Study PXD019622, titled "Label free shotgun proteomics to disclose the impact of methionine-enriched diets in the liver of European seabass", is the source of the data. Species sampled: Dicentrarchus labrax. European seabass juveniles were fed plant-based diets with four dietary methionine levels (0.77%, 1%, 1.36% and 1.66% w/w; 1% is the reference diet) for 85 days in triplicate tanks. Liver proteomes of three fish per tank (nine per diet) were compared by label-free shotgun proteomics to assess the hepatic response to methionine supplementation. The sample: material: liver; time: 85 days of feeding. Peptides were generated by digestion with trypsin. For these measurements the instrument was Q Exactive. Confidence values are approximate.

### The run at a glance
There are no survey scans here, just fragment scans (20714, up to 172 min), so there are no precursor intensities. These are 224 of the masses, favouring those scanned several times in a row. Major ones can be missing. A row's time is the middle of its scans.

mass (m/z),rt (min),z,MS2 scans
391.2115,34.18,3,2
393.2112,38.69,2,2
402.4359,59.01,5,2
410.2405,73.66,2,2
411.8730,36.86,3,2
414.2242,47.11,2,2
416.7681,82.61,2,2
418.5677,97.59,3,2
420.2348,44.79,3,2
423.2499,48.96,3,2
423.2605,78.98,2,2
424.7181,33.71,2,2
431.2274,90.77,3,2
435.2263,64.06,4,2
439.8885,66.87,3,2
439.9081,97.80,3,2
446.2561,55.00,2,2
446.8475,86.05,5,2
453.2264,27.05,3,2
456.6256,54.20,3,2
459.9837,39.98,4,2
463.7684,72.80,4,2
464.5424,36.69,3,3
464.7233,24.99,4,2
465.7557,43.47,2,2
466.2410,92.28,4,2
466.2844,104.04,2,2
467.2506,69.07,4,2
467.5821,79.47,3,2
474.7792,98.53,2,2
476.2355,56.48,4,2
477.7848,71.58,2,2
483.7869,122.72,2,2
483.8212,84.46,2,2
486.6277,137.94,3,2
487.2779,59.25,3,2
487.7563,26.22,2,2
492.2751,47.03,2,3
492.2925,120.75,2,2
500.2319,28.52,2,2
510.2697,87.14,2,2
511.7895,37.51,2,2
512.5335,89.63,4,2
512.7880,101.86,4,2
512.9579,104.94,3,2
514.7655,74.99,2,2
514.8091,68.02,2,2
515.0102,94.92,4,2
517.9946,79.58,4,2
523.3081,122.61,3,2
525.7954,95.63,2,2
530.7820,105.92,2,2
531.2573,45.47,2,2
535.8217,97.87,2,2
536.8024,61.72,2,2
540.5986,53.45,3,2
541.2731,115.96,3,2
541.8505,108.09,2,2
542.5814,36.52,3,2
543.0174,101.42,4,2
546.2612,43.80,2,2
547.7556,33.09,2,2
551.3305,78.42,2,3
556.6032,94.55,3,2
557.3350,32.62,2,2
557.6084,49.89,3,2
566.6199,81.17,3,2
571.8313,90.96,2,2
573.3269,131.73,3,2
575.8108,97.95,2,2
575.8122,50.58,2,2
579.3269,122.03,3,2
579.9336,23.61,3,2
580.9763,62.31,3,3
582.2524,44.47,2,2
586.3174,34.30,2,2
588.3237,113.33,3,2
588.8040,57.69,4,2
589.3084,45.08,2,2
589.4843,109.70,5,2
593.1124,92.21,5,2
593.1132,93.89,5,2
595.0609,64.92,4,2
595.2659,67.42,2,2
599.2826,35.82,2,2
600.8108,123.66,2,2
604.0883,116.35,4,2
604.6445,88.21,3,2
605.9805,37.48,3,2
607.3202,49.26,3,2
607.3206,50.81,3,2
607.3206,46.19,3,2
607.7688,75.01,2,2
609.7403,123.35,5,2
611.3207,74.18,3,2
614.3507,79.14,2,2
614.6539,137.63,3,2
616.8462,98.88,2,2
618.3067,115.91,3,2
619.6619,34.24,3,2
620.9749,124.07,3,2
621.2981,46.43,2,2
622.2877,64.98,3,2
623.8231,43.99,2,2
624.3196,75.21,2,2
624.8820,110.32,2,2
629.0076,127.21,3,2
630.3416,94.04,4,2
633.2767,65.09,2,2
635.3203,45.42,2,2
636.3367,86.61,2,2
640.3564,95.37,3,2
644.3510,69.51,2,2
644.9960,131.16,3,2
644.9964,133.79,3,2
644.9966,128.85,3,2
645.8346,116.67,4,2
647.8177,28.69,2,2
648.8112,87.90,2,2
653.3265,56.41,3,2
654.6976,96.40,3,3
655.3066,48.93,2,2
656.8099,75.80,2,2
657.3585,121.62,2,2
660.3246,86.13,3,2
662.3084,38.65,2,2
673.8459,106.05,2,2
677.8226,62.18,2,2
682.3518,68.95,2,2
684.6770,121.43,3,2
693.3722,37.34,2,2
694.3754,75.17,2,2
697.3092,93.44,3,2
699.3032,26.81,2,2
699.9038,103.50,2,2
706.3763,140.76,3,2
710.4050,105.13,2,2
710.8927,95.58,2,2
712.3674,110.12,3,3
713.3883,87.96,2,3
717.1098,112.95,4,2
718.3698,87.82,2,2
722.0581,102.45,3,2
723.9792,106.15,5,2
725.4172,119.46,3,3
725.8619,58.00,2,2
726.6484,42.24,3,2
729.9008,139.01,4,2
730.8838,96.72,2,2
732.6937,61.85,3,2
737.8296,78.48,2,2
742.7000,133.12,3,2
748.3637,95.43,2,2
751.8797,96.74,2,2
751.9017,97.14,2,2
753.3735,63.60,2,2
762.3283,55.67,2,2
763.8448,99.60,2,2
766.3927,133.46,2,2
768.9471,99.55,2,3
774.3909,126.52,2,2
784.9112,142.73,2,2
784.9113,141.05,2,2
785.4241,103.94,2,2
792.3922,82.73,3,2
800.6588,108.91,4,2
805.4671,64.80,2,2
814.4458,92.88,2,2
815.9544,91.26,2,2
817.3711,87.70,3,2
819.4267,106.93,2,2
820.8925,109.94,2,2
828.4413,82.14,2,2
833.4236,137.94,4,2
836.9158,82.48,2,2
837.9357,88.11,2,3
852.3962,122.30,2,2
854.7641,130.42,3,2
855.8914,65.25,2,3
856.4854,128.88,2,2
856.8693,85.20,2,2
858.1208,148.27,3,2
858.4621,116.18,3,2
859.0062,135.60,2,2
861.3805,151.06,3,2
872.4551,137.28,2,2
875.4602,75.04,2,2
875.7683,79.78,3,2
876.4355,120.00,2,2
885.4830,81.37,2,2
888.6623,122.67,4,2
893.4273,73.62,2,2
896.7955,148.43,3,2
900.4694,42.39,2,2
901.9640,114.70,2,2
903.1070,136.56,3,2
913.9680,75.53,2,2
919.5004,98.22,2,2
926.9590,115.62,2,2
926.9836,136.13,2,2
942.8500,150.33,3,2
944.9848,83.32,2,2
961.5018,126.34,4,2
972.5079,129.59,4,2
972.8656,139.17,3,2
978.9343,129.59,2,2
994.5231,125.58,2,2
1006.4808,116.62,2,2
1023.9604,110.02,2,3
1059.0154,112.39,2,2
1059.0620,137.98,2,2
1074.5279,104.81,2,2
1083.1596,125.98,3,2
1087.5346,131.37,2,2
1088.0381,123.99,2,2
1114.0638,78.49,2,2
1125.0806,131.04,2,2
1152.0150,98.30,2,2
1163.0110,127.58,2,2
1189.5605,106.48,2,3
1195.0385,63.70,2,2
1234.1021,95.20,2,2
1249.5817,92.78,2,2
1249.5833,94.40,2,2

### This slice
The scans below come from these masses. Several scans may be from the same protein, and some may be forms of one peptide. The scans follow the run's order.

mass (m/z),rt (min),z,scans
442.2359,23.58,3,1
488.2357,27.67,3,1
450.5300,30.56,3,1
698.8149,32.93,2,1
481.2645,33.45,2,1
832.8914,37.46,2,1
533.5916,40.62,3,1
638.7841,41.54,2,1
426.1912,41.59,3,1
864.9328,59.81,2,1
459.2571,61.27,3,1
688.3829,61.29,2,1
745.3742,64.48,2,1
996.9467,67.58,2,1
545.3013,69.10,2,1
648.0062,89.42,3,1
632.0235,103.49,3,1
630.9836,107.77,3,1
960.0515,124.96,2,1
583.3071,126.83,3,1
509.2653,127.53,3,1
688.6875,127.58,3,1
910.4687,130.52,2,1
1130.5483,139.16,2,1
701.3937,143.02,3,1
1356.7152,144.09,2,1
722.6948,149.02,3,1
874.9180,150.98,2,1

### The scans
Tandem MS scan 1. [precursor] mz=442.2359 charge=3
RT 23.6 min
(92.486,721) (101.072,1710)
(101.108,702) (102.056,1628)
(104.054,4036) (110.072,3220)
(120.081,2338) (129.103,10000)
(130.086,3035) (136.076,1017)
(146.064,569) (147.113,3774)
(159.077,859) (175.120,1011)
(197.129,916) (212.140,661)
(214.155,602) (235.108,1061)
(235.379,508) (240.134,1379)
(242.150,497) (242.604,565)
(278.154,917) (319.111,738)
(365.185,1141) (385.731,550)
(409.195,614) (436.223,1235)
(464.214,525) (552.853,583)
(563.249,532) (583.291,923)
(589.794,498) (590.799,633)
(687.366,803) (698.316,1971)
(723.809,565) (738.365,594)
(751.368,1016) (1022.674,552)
Interpreted peaks: {"y1": 147.113, "y2": 278.154, "y3": 365.185, "y4": 436.223, "y5": 583.291, "y6": 698.316, "b10^2": 589.794, "y1-H2O": 129.103, "y1-NH3": 130.086, "b2-NH3": 240.134, "a1": 101.108, "imm Q": 101.072, "imm E": 102.056, "imm M": 104.054, "imm F": 120.081}
Proposed sequence: KQLEKDFASMK
Posterior probability: 99%

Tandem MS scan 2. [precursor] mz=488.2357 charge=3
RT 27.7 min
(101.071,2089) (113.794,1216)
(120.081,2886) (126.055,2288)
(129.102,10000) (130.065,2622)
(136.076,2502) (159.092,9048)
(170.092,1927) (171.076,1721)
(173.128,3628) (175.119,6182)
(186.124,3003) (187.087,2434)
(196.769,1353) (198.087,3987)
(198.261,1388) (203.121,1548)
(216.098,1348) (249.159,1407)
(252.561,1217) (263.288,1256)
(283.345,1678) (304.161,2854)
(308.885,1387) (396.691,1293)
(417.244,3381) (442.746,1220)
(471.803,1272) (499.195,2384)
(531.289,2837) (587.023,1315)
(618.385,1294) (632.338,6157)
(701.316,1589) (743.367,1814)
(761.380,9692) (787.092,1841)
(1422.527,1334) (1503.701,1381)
Interpreted peaks: {"y1": 175.119, "y2": 304.161, "y3": 417.244, "y4": 531.289, "y5": 632.338, "y6": 761.380, "b2": 216.098, "y6-H2O": 743.367, "b2-H2O": 198.087, "b4-H2O": 499.195, "a1": 101.071, "int. GK": 186.124, "imm W": 159.092}
Proposed sequence: QSWDGKETNIER
Posterior probability: 99%

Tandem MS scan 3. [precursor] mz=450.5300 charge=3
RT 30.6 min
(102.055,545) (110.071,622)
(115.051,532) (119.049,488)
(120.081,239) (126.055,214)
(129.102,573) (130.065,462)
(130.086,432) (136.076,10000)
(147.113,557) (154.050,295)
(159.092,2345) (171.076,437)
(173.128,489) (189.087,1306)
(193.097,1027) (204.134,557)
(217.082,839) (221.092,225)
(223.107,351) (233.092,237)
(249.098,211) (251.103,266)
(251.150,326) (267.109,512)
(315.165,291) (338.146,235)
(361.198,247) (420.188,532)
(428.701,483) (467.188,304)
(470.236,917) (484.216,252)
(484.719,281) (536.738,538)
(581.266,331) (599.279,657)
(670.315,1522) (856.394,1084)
Interpreted peaks: {"y1": 147.113, "y2": 204.134, "y4": 470.236, "y5": 599.279, "y6": 670.315, "y7": 856.394, "y7^2": 428.701, "y9^2": 536.738, "b2": 115.051, "y1-H2O": 129.102, "y1-NH3": 130.086, "y3-H2O": 315.165, "y5-H2O": 581.266, "y7-NH3^2": 420.188, "y8-H2O^2": 484.216, "int. SE-CO": 189.087, "int. GY-CO": 193.097, "int. SE": 217.082, "int. GY": 221.092, "int. YS-CO": 223.107, "int. YS-H2O": 233.092, "int. EH-H2O": 249.098, "int. YS": 251.103, "int. EH": 267.109, "int. AEH": 338.146, "int. AEHE": 467.188, "imm E": 102.055, "imm H": 110.071, "imm Y": 136.076, "imm W": 159.092, "y8-H2O^2 M+1": 484.719}
Proposed sequence: GGYSEWAEHEGK
Posterior probability: 99%

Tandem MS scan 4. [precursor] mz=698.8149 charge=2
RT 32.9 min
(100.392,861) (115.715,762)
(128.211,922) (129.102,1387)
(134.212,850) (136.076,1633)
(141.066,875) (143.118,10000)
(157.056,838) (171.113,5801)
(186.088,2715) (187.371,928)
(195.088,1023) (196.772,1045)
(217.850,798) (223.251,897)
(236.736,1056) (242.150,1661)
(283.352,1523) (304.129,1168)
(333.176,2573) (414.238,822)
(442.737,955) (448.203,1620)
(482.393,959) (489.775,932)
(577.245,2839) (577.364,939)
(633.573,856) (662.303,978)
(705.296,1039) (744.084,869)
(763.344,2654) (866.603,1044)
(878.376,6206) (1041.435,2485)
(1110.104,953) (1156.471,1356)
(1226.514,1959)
Interpreted peaks: {"y3": 333.176, "y4": 448.203, "y5": 577.245, "y7": 763.344, "y8": 878.376, "y9": 1041.435, "y11": 1226.514, "b2": 171.113, "b3": 242.150, "y1-H2O": 129.102, "a2": 143.118, "int. AN": 186.088, "imm Y": 136.076}
Proposed sequence: AVANYDSVEDGEK
Posterior probability: 99%

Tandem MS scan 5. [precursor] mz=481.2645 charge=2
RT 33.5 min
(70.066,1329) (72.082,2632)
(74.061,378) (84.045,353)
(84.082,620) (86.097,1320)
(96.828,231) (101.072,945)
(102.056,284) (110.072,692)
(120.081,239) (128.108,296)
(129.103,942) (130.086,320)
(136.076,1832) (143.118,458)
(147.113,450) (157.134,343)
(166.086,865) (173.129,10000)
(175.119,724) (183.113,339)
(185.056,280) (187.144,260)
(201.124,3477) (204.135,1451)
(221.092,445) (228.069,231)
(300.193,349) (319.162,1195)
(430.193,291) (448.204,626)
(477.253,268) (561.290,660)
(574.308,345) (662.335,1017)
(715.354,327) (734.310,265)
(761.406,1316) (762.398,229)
Interpreted peaks: {"y1": 147.113, "y2": 204.135, "y3": 319.162, "y4": 448.204, "y5": 561.290, "y6": 662.335, "y7": 761.406, "b2": 201.124, "b3": 300.193, "y1-H2O": 129.103, "y1-NH3": 130.086, "y4-H2O": 430.193, "b2-H2O": 183.113, "a1": 74.061, "a2": 173.129, "imm V": 72.082, "imm E-H2O": 84.045, "imm K-NH3": 84.082, "imm L/I": 86.097, "imm E": 102.056}
Proposed sequence: TVVTLEN(deam)GK
Posterior probability: 99%

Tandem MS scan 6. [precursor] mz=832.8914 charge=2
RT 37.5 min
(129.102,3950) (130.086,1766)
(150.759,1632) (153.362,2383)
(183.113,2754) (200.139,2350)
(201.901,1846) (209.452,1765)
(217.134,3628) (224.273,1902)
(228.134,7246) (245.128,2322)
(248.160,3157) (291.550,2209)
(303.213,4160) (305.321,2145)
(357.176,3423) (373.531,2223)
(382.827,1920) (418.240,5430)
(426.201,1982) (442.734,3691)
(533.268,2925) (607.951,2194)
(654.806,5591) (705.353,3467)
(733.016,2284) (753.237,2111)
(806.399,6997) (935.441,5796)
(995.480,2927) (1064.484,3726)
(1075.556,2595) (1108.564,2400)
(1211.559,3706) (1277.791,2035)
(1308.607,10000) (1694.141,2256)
Interpreted peaks: {"y2": 303.213, "y3": 418.240, "y4": 533.268, "y6": 705.353, "y7": 806.399, "y8": 935.441, "y9": 1064.484, "y10": 1211.559, "y11": 1308.607, "y11^2": 654.806, "b2": 228.134, "b3": 357.176, "y1-H2O": 129.102, "y1-NH3": 130.086, "a2": 200.139, "int. PF-CO": 217.134, "int. PF": 245.128}
Proposed sequence: LNEPFEETTADDRK
Posterior probability: 99%

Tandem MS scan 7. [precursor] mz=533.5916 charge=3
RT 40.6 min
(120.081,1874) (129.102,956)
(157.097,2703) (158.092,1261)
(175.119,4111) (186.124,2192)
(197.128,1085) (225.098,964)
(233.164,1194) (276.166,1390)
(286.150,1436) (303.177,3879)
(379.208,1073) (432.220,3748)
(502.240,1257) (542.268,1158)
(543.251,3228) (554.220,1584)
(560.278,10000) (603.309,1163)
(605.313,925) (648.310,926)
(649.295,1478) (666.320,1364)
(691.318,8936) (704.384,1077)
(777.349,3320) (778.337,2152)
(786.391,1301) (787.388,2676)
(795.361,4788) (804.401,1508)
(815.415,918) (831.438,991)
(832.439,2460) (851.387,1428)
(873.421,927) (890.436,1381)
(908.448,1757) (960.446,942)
Interpreted peaks: {"y1": 175.119, "y2": 303.177, "y3": 432.220, "y4": 560.278, "y5": 691.318, "y6": 804.401, "b3": 379.208, "b6": 666.320, "b7": 795.361, "b8": 908.448, "y1-NH3": 158.092, "y2-NH3": 286.150, "y4-H2O": 542.268, "y4-NH3": 543.251, "y6-H2O": 786.391, "b6-H2O": 648.310, "b6-NH3": 649.295, "b7-H2O": 777.349, "b7-NH3": 778.337, "b8-H2O": 890.436, "int. HS": 225.098}
Proposed sequence: QIHSAEELMQEQR
Posterior probability: 99%

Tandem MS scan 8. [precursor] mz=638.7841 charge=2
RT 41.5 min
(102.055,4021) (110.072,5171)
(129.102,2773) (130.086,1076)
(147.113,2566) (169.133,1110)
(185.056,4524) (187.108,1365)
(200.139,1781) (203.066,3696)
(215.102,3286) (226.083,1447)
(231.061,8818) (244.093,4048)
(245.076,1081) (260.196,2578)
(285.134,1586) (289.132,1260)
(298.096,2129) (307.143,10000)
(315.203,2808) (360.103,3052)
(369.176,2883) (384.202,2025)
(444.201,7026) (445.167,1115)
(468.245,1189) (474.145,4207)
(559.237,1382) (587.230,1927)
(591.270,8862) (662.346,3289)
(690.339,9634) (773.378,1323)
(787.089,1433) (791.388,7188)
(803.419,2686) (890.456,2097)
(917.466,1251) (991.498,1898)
Interpreted peaks: {"y1": 147.113, "y2": 307.143, "y3": 444.201, "y4": 591.270, "y5": 690.339, "y6": 803.419, "y7": 917.466, "b2": 231.061, "b3": 360.103, "b4": 474.145, "b5": 587.230, "y1-H2O": 129.102, "y1-NH3": 130.086, "y2-H2O": 289.132, "a2": 203.066, "a5": 559.237, "int. EN-H2O": 226.083, "int. EN": 244.093, "int. DE": 245.076, "int. FH": 285.134, "int. HC(cam)": 298.096, "int. VFH": 384.202, "int. FHC(cam)": 445.167, "imm E": 102.055, "imm H": 110.072}
Proposed sequence: DDENIVFHC(cam)K
Posterior probability: 99%
Probably co-isolated: VDATVESEVATR (2+, m/z 638.82): b2 215.102, y6 662.346, y7 791.388, y8 890.456, y9 991.498

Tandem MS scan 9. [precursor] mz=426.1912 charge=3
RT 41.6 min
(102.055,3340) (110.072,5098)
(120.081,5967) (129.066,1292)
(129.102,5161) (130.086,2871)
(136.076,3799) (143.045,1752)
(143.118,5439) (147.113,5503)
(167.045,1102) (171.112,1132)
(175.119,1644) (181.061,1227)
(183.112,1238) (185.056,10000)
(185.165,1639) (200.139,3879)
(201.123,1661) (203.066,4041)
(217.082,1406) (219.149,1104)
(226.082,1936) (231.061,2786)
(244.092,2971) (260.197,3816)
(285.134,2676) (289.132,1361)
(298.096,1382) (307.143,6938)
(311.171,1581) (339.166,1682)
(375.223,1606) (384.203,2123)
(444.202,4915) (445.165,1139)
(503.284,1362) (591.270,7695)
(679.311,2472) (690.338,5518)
Same neutral mass as scan 8, in a different charge state and at about the same time. Recurring here: scan 8's b2, y1, y2, y3, y4 and y5.
Interpreted peaks: {"y1": 147.113, "y2": 307.143, "y3": 444.202, "y4": 591.270, "y5": 690.338, "b2": 231.061, "y1-H2O": 129.102, "y1-NH3": 130.086, "y2-H2O": 289.132, "a2": 203.066, "int. EN-H2O": 226.082, "int. EN": 244.092, "int. FH": 285.134, "int. HC(cam)": 298.096, "int. VFH": 384.203, "int. FHC(cam)": 445.165, "imm E": 102.055, "imm H": 110.072, "imm F": 120.081}
Proposed sequence: DDENIVFHC(cam)K
Posterior probability: 99%

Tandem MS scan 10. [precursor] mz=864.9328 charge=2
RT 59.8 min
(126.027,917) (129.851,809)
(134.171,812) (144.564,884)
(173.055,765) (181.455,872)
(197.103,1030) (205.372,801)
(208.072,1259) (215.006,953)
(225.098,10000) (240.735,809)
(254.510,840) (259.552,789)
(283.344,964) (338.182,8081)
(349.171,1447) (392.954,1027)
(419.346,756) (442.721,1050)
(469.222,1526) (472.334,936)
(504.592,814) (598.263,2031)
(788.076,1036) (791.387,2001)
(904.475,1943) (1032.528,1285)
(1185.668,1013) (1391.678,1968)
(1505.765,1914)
Interpreted peaks: {"y3": 349.171, "y8": 791.387, "y9": 904.475, "y10": 1032.528, "y13": 1391.678, "b2": 225.098, "b3": 338.182, "b4": 469.222, "b5": 598.263, "a2": 197.103}
Proposed sequence: SHLMEVQLNGGTISDK
Posterior probability: 99%

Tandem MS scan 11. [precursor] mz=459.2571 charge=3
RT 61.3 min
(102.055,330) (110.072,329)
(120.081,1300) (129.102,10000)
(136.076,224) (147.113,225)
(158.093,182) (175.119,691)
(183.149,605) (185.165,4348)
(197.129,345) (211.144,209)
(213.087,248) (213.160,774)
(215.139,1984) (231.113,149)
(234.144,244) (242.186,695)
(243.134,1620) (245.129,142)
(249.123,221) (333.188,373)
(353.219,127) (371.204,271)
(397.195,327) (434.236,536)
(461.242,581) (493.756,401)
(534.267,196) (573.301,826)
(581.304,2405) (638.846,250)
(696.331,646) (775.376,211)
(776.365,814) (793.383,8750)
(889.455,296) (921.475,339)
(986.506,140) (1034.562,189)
Interpreted peaks: {"y1": 175.119, "y3": 333.188, "y4": 434.236, "y5": 581.304, "y6": 696.331, "y7": 793.383, "y7^2": 397.195, "y8": 921.475, "y8^2": 461.242, "y9": 1034.562, "y11^2": 638.846, "b2": 213.160, "y1-NH3": 158.093, "y7-H2O": 775.376, "y10-H2O^2": 573.301, "a2": 185.165, "int. PD": 213.087, "int. IE-CO": 215.139, "int. FT-H2O": 231.113, "int. LK": 242.186, "int. IE": 243.134, "int. FT": 249.123, "imm E": 102.055, "imm F": 120.081}
Proposed sequence: VIELKPDFTSAR
Posterior probability: 99%

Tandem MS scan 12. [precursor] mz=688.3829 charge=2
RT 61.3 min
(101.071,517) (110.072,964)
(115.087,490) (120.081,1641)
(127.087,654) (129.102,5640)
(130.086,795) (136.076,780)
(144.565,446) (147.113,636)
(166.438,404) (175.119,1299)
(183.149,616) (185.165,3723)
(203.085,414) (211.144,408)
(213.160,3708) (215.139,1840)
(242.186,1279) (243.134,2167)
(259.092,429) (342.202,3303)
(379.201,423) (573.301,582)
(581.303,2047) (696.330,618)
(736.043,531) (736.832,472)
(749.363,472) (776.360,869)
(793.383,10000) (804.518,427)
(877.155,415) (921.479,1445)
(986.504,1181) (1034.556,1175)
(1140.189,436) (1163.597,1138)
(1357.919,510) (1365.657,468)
Same neutral mass as scan 11, in a different charge state and at about the same time. The peaks in common include scan 11's b2, y1, y5, y6, y7, y8 and y9.
Interpreted peaks: {"y1": 175.119, "y5": 581.303, "y6": 696.330, "y7": 793.383, "y8": 921.479, "y9": 1034.556, "y10": 1163.597, "b2": 213.160, "b3": 342.202, "y7-NH3": 776.360, "y10-H2O^2": 573.301, "a2": 185.165, "int. IE-CO": 215.139, "int. LK": 242.186, "int. IE": 243.134, "imm F": 120.081}
Proposed sequence: VIELKPDFTSAR
Posterior probability: 99%

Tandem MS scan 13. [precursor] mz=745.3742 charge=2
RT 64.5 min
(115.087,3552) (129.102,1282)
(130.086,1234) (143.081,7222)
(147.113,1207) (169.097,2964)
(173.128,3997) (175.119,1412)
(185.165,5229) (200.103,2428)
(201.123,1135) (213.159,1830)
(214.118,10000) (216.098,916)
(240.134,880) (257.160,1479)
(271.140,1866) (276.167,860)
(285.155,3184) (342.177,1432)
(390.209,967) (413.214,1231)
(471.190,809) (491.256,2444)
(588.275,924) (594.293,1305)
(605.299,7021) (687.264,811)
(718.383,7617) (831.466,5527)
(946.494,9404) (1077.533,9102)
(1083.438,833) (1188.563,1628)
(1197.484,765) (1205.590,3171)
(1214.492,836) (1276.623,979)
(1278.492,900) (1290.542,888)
Interpreted peaks: {"y1": 175.119, "y2": 276.167, "y3": 390.209, "y4": 491.256, "y5": 605.299, "y6": 718.383, "y7": 831.466, "y8": 946.494, "y9": 1077.533, "y10": 1205.590, "y11": 1276.623, "b2": 143.081, "b3": 214.118, "b4": 285.155, "b5": 413.214, "y5-NH3": 588.275, "y10-NH3": 1188.563, "y10-H2O^2": 594.293, "a2": 115.087, "a4": 257.160, "int. AQ": 200.103, "int. NT": 216.098, "int. AAQ": 271.140, "int. AAAQ": 342.177}
Proposed sequence: AAAAQMDLLNTNTR
Posterior probability: 99%

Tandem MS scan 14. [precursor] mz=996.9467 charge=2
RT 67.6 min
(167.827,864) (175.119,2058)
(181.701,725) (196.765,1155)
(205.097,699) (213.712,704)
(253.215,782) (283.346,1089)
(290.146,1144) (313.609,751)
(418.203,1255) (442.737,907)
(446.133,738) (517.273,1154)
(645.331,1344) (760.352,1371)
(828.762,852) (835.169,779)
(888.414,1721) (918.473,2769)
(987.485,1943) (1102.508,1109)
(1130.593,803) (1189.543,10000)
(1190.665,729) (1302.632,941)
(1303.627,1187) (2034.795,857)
Interpreted peaks: {"y1": 175.119, "y2": 290.146, "y3": 418.203, "y4": 517.273, "y5": 645.331, "y6": 760.352, "y7": 888.414, "y8": 987.485, "y9": 1102.508, "y10": 1189.543, "y11": 1302.632, "b2": 205.097, "y11 M+1": 1303.627}
Proposed sequence: FGEENNISDVQDQVQDR
Posterior probability: 99%

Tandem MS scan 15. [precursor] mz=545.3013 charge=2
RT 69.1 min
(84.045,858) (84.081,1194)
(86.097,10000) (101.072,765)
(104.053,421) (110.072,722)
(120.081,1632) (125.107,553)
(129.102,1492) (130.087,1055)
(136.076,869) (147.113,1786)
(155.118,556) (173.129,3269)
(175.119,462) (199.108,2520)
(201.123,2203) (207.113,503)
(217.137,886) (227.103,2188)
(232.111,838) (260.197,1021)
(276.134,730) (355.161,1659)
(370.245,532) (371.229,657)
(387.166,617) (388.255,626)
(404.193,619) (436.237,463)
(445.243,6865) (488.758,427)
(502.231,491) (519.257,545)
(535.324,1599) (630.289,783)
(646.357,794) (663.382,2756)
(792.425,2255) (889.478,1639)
Interpreted peaks: {"y1": 147.113, "y2": 260.197, "y3": 388.255, "y4": 535.324, "y5": 663.382, "y6": 792.425, "y7": 889.478, "y7^2": 445.243, "y8^2": 488.758, "b2": 201.123, "y1-H2O": 129.102, "y1-NH3": 130.087, "y3-H2O": 370.245, "y3-NH3": 371.229, "y5-NH3": 646.357, "y7-H2O^2": 436.237, "a2": 173.129, "int. PE-CO": 199.108, "int. PE": 227.103, "int. QF": 276.134, "int. PEQ": 355.161, "int. QFQ": 404.193, "int. PEQF": 502.231, "int. PEQFQ": 630.289, "imm E-H2O": 84.045, "imm K-NH3": 84.081, "imm L/I": 86.097, "imm Q": 101.072, "imm F": 120.081}
Proposed sequence: LSPEQFQLK
Posterior probability: 99%

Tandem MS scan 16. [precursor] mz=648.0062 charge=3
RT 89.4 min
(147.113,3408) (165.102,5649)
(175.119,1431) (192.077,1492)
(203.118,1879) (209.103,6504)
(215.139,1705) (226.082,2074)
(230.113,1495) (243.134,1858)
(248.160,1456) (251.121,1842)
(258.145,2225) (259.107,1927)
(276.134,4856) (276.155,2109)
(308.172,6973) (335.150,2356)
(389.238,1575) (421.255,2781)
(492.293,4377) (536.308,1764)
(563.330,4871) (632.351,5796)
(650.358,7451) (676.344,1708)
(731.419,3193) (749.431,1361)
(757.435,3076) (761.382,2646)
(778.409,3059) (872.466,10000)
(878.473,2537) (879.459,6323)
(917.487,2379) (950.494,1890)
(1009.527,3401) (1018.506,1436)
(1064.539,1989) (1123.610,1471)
Interpreted peaks: {"y1": 147.113, "y2": 276.155, "y3": 389.238, "y4": 536.308, "y6": 778.409, "y7": 879.459, "y8": 950.494, "y9": 1064.539, "y14^2": 761.382, "b2": 209.103, "b3": 308.172, "b4": 421.255, "b5": 492.293, "b6": 563.330, "b7": 650.358, "b8": 749.431, "b9": 878.473, "y2-H2O": 258.145, "b7-H2O": 632.351, "b8-H2O": 731.419, "int. LE-CO": 215.139, "int. TQ": 230.113, "int. LE": 243.134}
Proposed sequence: AHVLAASVENATQNFLEK
Posterior probability: 98%

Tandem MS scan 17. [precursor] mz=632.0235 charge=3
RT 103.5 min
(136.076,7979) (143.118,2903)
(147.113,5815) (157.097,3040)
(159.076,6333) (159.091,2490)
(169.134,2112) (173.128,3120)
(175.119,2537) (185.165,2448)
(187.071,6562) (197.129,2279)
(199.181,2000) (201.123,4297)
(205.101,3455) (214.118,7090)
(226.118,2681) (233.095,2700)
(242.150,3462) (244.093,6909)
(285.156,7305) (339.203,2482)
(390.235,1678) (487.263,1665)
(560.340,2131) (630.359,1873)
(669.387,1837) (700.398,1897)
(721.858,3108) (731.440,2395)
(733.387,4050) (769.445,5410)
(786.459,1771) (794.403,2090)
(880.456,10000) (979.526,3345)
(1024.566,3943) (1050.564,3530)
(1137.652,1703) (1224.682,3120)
Interpreted peaks: {"y1": 147.113, "y5": 630.359, "y6": 786.459, "y8": 1024.566, "y9": 1137.652, "y10": 1224.682, "y11^2": 669.387, "y13^2": 769.445, "b2": 187.071, "b3": 244.093, "a2": 159.076, "int. AGI": 242.150, "imm W": 159.091}
Proposed sequence: DAGISLLSITHRPSLWK
Posterior probability: 99%
Probably co-isolated: VNAVFGWEITK (2+, m/z 632.34): b2 214.118, b3 285.156, y6 733.387, y7 880.456, y8 979.526, y9 1050.564

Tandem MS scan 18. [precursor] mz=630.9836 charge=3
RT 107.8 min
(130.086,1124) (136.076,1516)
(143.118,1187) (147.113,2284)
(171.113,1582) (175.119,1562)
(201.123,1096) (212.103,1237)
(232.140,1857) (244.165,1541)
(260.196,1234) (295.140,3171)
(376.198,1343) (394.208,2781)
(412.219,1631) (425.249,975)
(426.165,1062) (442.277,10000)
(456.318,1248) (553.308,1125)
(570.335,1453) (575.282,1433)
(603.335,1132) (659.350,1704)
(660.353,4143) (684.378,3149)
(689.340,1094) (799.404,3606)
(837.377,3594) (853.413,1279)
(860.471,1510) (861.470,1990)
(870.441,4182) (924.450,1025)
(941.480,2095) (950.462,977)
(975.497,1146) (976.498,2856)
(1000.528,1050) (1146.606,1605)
Interpreted peaks: {"y1": 175.119, "y2": 232.140, "y4": 442.277, "y5": 570.335, "y6": 684.378, "y7": 799.404, "y8": 870.441, "y9": 941.480, "b2": 212.103, "b4": 412.219, "b5": 575.282, "b7": 837.377, "b8": 950.462, "y4-NH3": 425.249, "y5-NH3": 553.308, "y8-NH3": 853.413, "y9-NH3": 924.450, "b3-H2O": 295.140, "b4-H2O": 394.208, "int. LG-CO": 143.118, "int. LG": 171.113, "int. TV": 201.123, "int. YFD": 426.165, "imm Y": 136.076}
Proposed sequence: NPTVYFDIAADNQPLGR
Posterior probability: 99%

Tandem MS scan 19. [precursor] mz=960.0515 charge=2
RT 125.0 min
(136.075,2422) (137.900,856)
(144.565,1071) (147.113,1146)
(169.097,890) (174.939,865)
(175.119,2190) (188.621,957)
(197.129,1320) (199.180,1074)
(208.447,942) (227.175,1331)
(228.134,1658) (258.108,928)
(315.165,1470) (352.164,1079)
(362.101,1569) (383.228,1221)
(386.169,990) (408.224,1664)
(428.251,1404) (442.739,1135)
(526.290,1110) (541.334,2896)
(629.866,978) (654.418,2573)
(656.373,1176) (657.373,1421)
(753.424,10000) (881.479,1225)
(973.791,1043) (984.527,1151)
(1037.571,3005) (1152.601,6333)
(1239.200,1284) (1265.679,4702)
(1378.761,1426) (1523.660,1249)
Interpreted peaks: {"y1": 175.119, "y6": 656.373, "y7": 753.424, "y8": 881.479, "y10": 1037.571, "y11": 1152.601, "y12": 1265.679, "y13": 1378.761, "b2": 227.175, "b4": 428.251, "b5": 541.334, "b6": 654.418, "a2": 199.180, "int. NL": 228.134, "int. LSN": 315.165}
Proposed sequence: LLSNLLIN(deam)GVQPPPLSSR
Posterior probability: 99%

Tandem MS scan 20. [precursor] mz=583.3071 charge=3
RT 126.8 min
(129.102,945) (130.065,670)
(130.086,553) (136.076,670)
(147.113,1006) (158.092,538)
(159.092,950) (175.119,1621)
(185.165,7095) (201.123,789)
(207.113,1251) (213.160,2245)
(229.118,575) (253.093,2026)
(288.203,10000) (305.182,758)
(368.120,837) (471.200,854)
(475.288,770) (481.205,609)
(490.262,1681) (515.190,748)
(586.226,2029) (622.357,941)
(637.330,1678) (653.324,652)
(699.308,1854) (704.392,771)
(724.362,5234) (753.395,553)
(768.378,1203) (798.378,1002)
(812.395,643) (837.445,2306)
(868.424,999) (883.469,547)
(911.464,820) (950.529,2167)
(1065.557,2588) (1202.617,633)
Interpreted peaks: {"y1": 175.119, "y2": 288.203, "y4": 490.262, "y5": 637.330, "y6": 724.362, "y7": 837.445, "y8": 950.529, "y9": 1065.557, "y10": 1202.617, "y13^2": 768.378, "b2": 213.160, "b7": 798.378, "b8": 911.464, "y1-NH3": 158.092, "a2": 185.165, "a8": 883.469, "int. LS": 201.123, "int. DL": 229.118, "int. DH": 253.093, "int. DHD": 368.120, "int. AFDH": 471.200, "int. DHDL": 481.205, "int. FDHD": 515.190}
Proposed sequence: VLAFDHDLLSFSDLR
Posterior probability: 99%

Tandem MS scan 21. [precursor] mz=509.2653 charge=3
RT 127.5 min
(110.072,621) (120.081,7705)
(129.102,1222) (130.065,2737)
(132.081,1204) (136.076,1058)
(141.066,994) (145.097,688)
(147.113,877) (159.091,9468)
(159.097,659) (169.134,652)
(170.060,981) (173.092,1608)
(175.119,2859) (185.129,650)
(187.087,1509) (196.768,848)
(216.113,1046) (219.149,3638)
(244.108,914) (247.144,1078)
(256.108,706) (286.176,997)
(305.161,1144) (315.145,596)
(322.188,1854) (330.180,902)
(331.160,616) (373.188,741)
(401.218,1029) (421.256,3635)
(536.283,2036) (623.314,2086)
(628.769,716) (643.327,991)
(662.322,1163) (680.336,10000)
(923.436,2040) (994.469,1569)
Interpreted peaks: {"y1": 175.119, "y2": 322.188, "y3": 421.256, "y4": 536.283, "y5": 623.314, "y6": 680.336, "y8": 923.436, "y9": 994.469, "b2": 247.144, "y2-NH3": 305.161, "y6-H2O": 662.322, "b3-H2O": 330.180, "b4-H2O": 401.218, "a2": 219.149, "int. TA-CO": 145.097, "int. TA": 173.092, "int. AI": 185.129, "int. GW-CO": 216.113, "int. GW": 244.108, "int. TAI": 286.176, "int. AGW": 315.145, "imm F": 120.081, "imm W": 159.091}
Proposed sequence: VFTAIAGWGSDVFR
Posterior probability: 99%

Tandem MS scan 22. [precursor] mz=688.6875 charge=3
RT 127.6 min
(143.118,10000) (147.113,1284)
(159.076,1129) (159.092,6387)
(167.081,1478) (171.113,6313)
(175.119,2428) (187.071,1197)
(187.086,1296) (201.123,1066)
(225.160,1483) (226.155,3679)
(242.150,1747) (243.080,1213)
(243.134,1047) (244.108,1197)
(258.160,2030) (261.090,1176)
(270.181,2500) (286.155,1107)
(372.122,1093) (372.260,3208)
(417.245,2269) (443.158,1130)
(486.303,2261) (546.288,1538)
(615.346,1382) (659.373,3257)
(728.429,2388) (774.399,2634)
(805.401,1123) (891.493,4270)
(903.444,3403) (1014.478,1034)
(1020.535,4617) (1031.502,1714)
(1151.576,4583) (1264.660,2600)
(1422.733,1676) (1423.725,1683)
Interpreted peaks: {"y1": 147.113, "y3": 372.260, "y4": 486.303, "y5": 615.346, "y6": 728.429, "y7": 891.493, "y8": 1020.535, "y9": 1151.576, "y10": 1264.660, "y12": 1422.733, "b2": 171.113, "b3": 270.181, "a2": 143.118, "int. GT": 159.076, "int. GE": 187.071, "int. PK": 226.155, "int. LE": 243.134, "int. WG": 244.108, "int. VW-CO": 258.160, "int. VW": 286.155, "imm W": 159.092, "y12 M+1": 1423.725}
Proposed sequence: GIVWGEGTLMEYLENPKK
Posterior probability: 99%
Probably co-isolated: EMEAQLSELQEDLELER (3+, m/z 687.99): y1 175.119, b2 261.090, y3 417.245, y4 546.288, y5 659.373, y6 774.399, y7 903.444, y8 1031.502

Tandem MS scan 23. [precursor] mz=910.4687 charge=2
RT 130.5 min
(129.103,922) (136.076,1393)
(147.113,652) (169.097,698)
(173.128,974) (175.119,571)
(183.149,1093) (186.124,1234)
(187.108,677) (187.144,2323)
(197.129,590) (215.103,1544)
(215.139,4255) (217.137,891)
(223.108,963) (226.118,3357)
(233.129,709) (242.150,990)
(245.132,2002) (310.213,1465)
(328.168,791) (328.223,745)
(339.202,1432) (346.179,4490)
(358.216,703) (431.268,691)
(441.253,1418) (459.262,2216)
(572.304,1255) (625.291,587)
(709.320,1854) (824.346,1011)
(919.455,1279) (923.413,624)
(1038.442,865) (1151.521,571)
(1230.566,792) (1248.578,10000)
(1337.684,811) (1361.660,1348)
Interpreted peaks: {"y1": 147.113, "y7": 824.346, "y8": 923.413, "y9": 1038.442, "y10": 1151.521, "y11": 1248.578, "y12": 1361.660, "b2": 215.139, "b3": 346.179, "b4": 459.262, "y1-H2O": 129.103, "y11-H2O": 1230.566, "b2-H2O": 197.129, "b3-H2O": 328.168, "b4-H2O": 441.253, "a2": 187.144, "a4": 431.268, "int. SV-H2O": 169.097, "int. SV": 187.108, "int. DV": 215.103, "int. LM-CO": 217.137, "int. LM": 245.132, "int. LML": 358.216}
Proposed sequence: TLMLLPLDVC(cam)SDESVK
Posterior probability: 90%

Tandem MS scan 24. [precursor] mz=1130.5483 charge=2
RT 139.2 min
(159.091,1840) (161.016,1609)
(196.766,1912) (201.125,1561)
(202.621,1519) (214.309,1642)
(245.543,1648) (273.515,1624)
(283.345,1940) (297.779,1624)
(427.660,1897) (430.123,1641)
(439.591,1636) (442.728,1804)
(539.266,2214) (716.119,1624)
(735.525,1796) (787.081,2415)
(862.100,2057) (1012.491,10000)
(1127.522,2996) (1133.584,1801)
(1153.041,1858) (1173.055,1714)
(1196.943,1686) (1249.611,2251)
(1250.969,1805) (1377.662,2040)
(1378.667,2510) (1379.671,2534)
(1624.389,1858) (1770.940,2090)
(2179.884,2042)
Interpreted peaks: {"y5": 539.266, "y10": 1012.491, "y11": 1127.522, "y13": 1377.662, "b2": 201.125, "b10": 1133.584, "imm W": 159.091, "y13 M+1": 1378.667, "y13 M+2": 1379.671}
Proposed sequence: LSGDWNPLHIDPSFAAMGGFK
Posterior probability: 90%

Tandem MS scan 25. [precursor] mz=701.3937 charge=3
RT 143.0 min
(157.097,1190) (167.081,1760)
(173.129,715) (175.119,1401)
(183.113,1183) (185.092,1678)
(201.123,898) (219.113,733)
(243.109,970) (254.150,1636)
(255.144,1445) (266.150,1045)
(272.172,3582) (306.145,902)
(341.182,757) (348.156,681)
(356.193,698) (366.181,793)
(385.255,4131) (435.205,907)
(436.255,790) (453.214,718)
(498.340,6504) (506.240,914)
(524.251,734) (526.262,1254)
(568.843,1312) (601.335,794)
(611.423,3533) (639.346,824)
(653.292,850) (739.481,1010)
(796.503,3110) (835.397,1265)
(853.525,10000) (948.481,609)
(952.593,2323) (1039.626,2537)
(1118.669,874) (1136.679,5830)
Interpreted peaks: {"y1": 175.119, "y2": 272.172, "y3": 385.255, "y4": 498.340, "y5": 611.423, "y6": 739.481, "y7": 796.503, "y8": 853.525, "y9": 952.593, "y10": 1039.626, "y11": 1136.679, "y11^2": 568.843, "b2": 201.123, "y2-NH3": 255.144, "y11-H2O": 1118.669, "b2-H2O": 183.113, "b3-H2O": 254.150, "b8-H2O": 835.397, "b9-H2O": 948.481, "a2": 173.129, "int. VG": 157.097, "int. PS-H2O": 167.081, "int. PS": 185.092, "int. AF": 219.113, "int. GGQ": 243.109, "int. SAF": 306.145, "int. PSVG": 341.182, "int. FAE": 348.156, "int. GGQI": 356.193, "int. AFF": 366.181, "int. SAFF": 453.214, "int. PSVGGQ": 526.262}
Proposed sequence: ISAFFAESLPSVGGQIILPR
Posterior probability: 99%

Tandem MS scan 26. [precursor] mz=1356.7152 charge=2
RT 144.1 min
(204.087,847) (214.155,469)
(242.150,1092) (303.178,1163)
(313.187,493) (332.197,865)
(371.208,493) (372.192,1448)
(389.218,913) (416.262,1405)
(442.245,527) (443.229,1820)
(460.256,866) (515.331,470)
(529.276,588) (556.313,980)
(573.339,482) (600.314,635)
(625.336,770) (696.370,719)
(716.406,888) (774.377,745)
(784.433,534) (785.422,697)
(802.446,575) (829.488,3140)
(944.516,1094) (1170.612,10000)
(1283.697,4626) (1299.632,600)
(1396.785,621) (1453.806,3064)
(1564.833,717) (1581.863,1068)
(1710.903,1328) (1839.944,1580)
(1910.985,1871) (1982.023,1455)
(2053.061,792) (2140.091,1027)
Interpreted peaks: {"y2": 303.178, "y3": 416.262, "y4": 515.331, "y6": 716.406, "y7": 829.488, "y8": 944.516, "y10": 1170.612, "y11": 1283.697, "y12": 1396.785, "y13": 1453.806, "y14": 1581.863, "y15": 1710.903, "y16": 1839.944, "y17": 1910.985, "y18": 1982.023, "y19": 2053.061, "y20": 2140.091, "b2": 242.150, "b3": 389.218, "b4": 460.256, "b5": 573.339, "b8": 802.446, "y14-NH3": 1564.833, "b3-H2O": 371.208, "b3-NH3": 372.192, "b4-H2O": 442.245, "b4-NH3": 443.229, "b5-NH3": 556.313, "b8-H2O": 784.433, "b8-NH3": 785.422, "b13-NH3": 1299.632, "a2": 214.155, "int. LFA": 332.197}
Proposed sequence: QLFALSAAAEEQGILPEDLSNVIQR
Posterior probability: 99%

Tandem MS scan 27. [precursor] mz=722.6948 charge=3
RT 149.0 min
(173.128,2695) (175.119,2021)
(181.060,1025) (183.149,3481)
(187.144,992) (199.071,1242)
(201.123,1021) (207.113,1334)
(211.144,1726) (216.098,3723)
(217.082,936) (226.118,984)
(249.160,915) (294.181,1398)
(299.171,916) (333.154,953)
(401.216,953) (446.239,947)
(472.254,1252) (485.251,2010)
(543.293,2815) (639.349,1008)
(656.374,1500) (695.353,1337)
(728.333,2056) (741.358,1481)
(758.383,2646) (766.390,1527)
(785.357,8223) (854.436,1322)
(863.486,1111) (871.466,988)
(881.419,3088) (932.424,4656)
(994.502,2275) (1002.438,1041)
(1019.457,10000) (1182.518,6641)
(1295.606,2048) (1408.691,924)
Interpreted peaks: {"y1": 175.119, "y3": 485.251, "y5": 728.333, "y6": 785.357, "y7": 932.424, "y8": 1019.457, "y9": 1182.518, "y10": 1295.606, "y11": 1408.691, "b2": 216.098, "b7": 758.383, "b8": 871.466, "y8-NH3": 1002.438, "b2-NH3": 199.071, "b7-NH3": 741.358, "b8-NH3": 854.436, "int. PI-CO": 183.149, "int. PI": 211.144, "int. NAL": 299.171, "int. FNA": 333.154, "int. IFNA": 446.239, "int. NPIF": 472.254, "int. PIFNA": 543.293, "int. PIFNAL": 656.374}
Proposed sequence: TNPIFNALLYSFGNEFYR
Posterior probability: 99%

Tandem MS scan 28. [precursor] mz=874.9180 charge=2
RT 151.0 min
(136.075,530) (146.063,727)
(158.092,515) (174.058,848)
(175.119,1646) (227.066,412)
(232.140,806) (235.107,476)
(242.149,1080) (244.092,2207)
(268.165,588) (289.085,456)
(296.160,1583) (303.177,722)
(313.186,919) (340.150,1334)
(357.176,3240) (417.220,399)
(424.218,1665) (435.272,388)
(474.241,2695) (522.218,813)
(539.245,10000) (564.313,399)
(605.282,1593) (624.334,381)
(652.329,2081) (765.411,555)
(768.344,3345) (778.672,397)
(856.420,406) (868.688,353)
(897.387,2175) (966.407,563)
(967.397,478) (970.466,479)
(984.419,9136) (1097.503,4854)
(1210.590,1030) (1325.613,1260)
Interpreted peaks: {"y1": 175.119, "y2": 232.140, "y3": 303.177, "y4": 417.220, "y5": 474.241, "y6": 605.282, "y7": 768.344, "y8": 897.387, "y9": 984.419, "y10": 1097.503, "y11": 1210.590, "y12": 1325.613, "b3": 296.160, "b4": 424.218, "b5": 539.245, "b6": 652.329, "b7": 765.411, "y1-NH3": 158.092, "y9-H2O": 966.407, "y9-NH3": 967.397, "b5-NH3": 522.218, "a3": 268.165, "a6": 624.334, "int. LQ": 242.149, "int. QD": 244.092, "int. ALQ": 313.186, "int. LQD": 357.176, "imm Y": 136.075}
Proposed sequence: (pyro)-QALQDLLSEYMGNAGR
Posterior probability: 99%

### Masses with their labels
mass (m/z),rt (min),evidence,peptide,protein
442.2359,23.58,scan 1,KQLEKDFASMK,rpl3
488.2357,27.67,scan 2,QSWDGKETNIER,Cellular retinoic acid-binding protein 1 (A0A8C4HPY6)
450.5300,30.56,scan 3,GGYSEWAEHEGK,si:ch211-161h7.8
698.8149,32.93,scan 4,AVANYDSVEDGEK,hsd17b4
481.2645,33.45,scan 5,TVVTLEN(deam)GK,Cellular retinoic acid-binding protein 1 (A0A8C4HPY6)
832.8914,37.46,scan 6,LNEPFEETTADDRK,Cellular retinoic acid-binding protein 1 (A0A8C4HPY6)
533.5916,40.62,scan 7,QIHSAEELMQEQR,dnajc3a
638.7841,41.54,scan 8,DDENIVFHC(cam)K,si:ch211-161h7.8
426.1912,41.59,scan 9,DDENIVFHC(cam)K,si:ch211-161h7.8
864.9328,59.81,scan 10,SHLMEVQLNGGTISDK,rpl3
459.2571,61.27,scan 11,VIELKPDFTSAR,dnajc3a
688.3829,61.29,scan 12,VIELKPDFTSAR,dnajc3a
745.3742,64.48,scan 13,AAAAQMDLLNTNTR,phykpl
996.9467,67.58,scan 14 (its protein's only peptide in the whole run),FGEENNISDVQDQVQDR,"Pleckstrin homology domain containing, family A member 6 (A0A8P4GAD5) (rests on one peptide)"
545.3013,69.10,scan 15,LSPEQFQLK,si:ch211-161h7.8
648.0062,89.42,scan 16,AHVLAASVENATQNFLEK,Catenin alpha-1 (A0A8C4HU34)
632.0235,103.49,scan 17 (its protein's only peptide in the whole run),DAGISLLSITHRPSLWK,ATP binding cassette subfamily D member 2 (A0A8P4FZ58) (rests on one peptide)
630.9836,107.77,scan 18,NPTVYFDIAADNQPLGR,Peptidyl-prolyl cis-trans isomerase (A0A8C4HRW5)
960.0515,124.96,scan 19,LLSNLLIN(deam)GVQPPPLSSR,rars1
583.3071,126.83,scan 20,VLAFDHDLLSFSDLR,Transmembrane protein 62 (A0A8P4GDY0)
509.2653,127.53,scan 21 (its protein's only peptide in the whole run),VFTAIAGWGSDVFR,AQP7 (rests on one peptide)
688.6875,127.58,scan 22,GIVWGEGTLMEYLENPKK,Cytochrome c domain-containing protein (A0A8P4GSW3)
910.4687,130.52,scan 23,TLMLLPLDVC(cam)SDESVK,rdh8a
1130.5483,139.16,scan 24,LSGDWNPLHIDPSFAAMGGFK,hsd17b4
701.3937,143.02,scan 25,ISAFFAESLPSVGGQIILPR,phykpl
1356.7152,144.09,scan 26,QLFALSAAAEEQGILPEDLSNVIQR,Guanine nucleotide-binding protein G(i) subunit alpha-2 (A0A8C4FFE8)
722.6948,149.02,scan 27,TNPIFNALLYSFGNEFYR,RPE-retinal G protein-coupled receptor (A0A8C4I909)
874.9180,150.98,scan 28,(pyro)-QALQDLLSEYMGNAGR,Catenin alpha-1 (A0A8C4HU34)

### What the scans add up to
- Scans 1 and 10: 2 peptides of Large ribosomal subunit protein uL3 (rpl3, A0A8C4I257). These scans cover residues 149-159 and 183-198 of its 408 residues.
- Scans 2, 5 and 6: 3 peptides of Cellular retinoic acid-binding protein 1 (A0A8C4HPY6). These scans cover residues 142-155, 158-166 and 171-182 of its 208 residues.
- Scans 3, 8, 9 and 15: 3 peptides of Si:ch211-161h7.8 (si:ch211-161h7.8, A0A8P4GRX8). These scans cover residues 117-125, 134-143 and 168-179 of its 179 residues.
- Scans 4 and 24: 2 peptides of Peroxisomal multifunctional enzyme type 2 (hsd17b4, A0A8C4I4R0). These scans cover residues 67-79 and 505-525 of its 734 residues.
- Scans 7, 11 and 12: 2 peptides of DnaJ homolog subfamily C member 3 (dnajc3a, A0A8P4KNF2). These scans cover residues 102-113 and 276-288 of its 505 residues.
- Scans 13 and 25: 2 peptides of 5-phosphohydroxy-L-lysine phospho-lyase (phykpl, A0A8C4FHC4). These scans cover residues 70-83 and 207-226 of its 480 residues.
- Scans 16 and 28: 2 peptides of Catenin alpha-1 (A0A8C4HU34). These scans cover residues 66-83 and 350-365 of its 927 residues.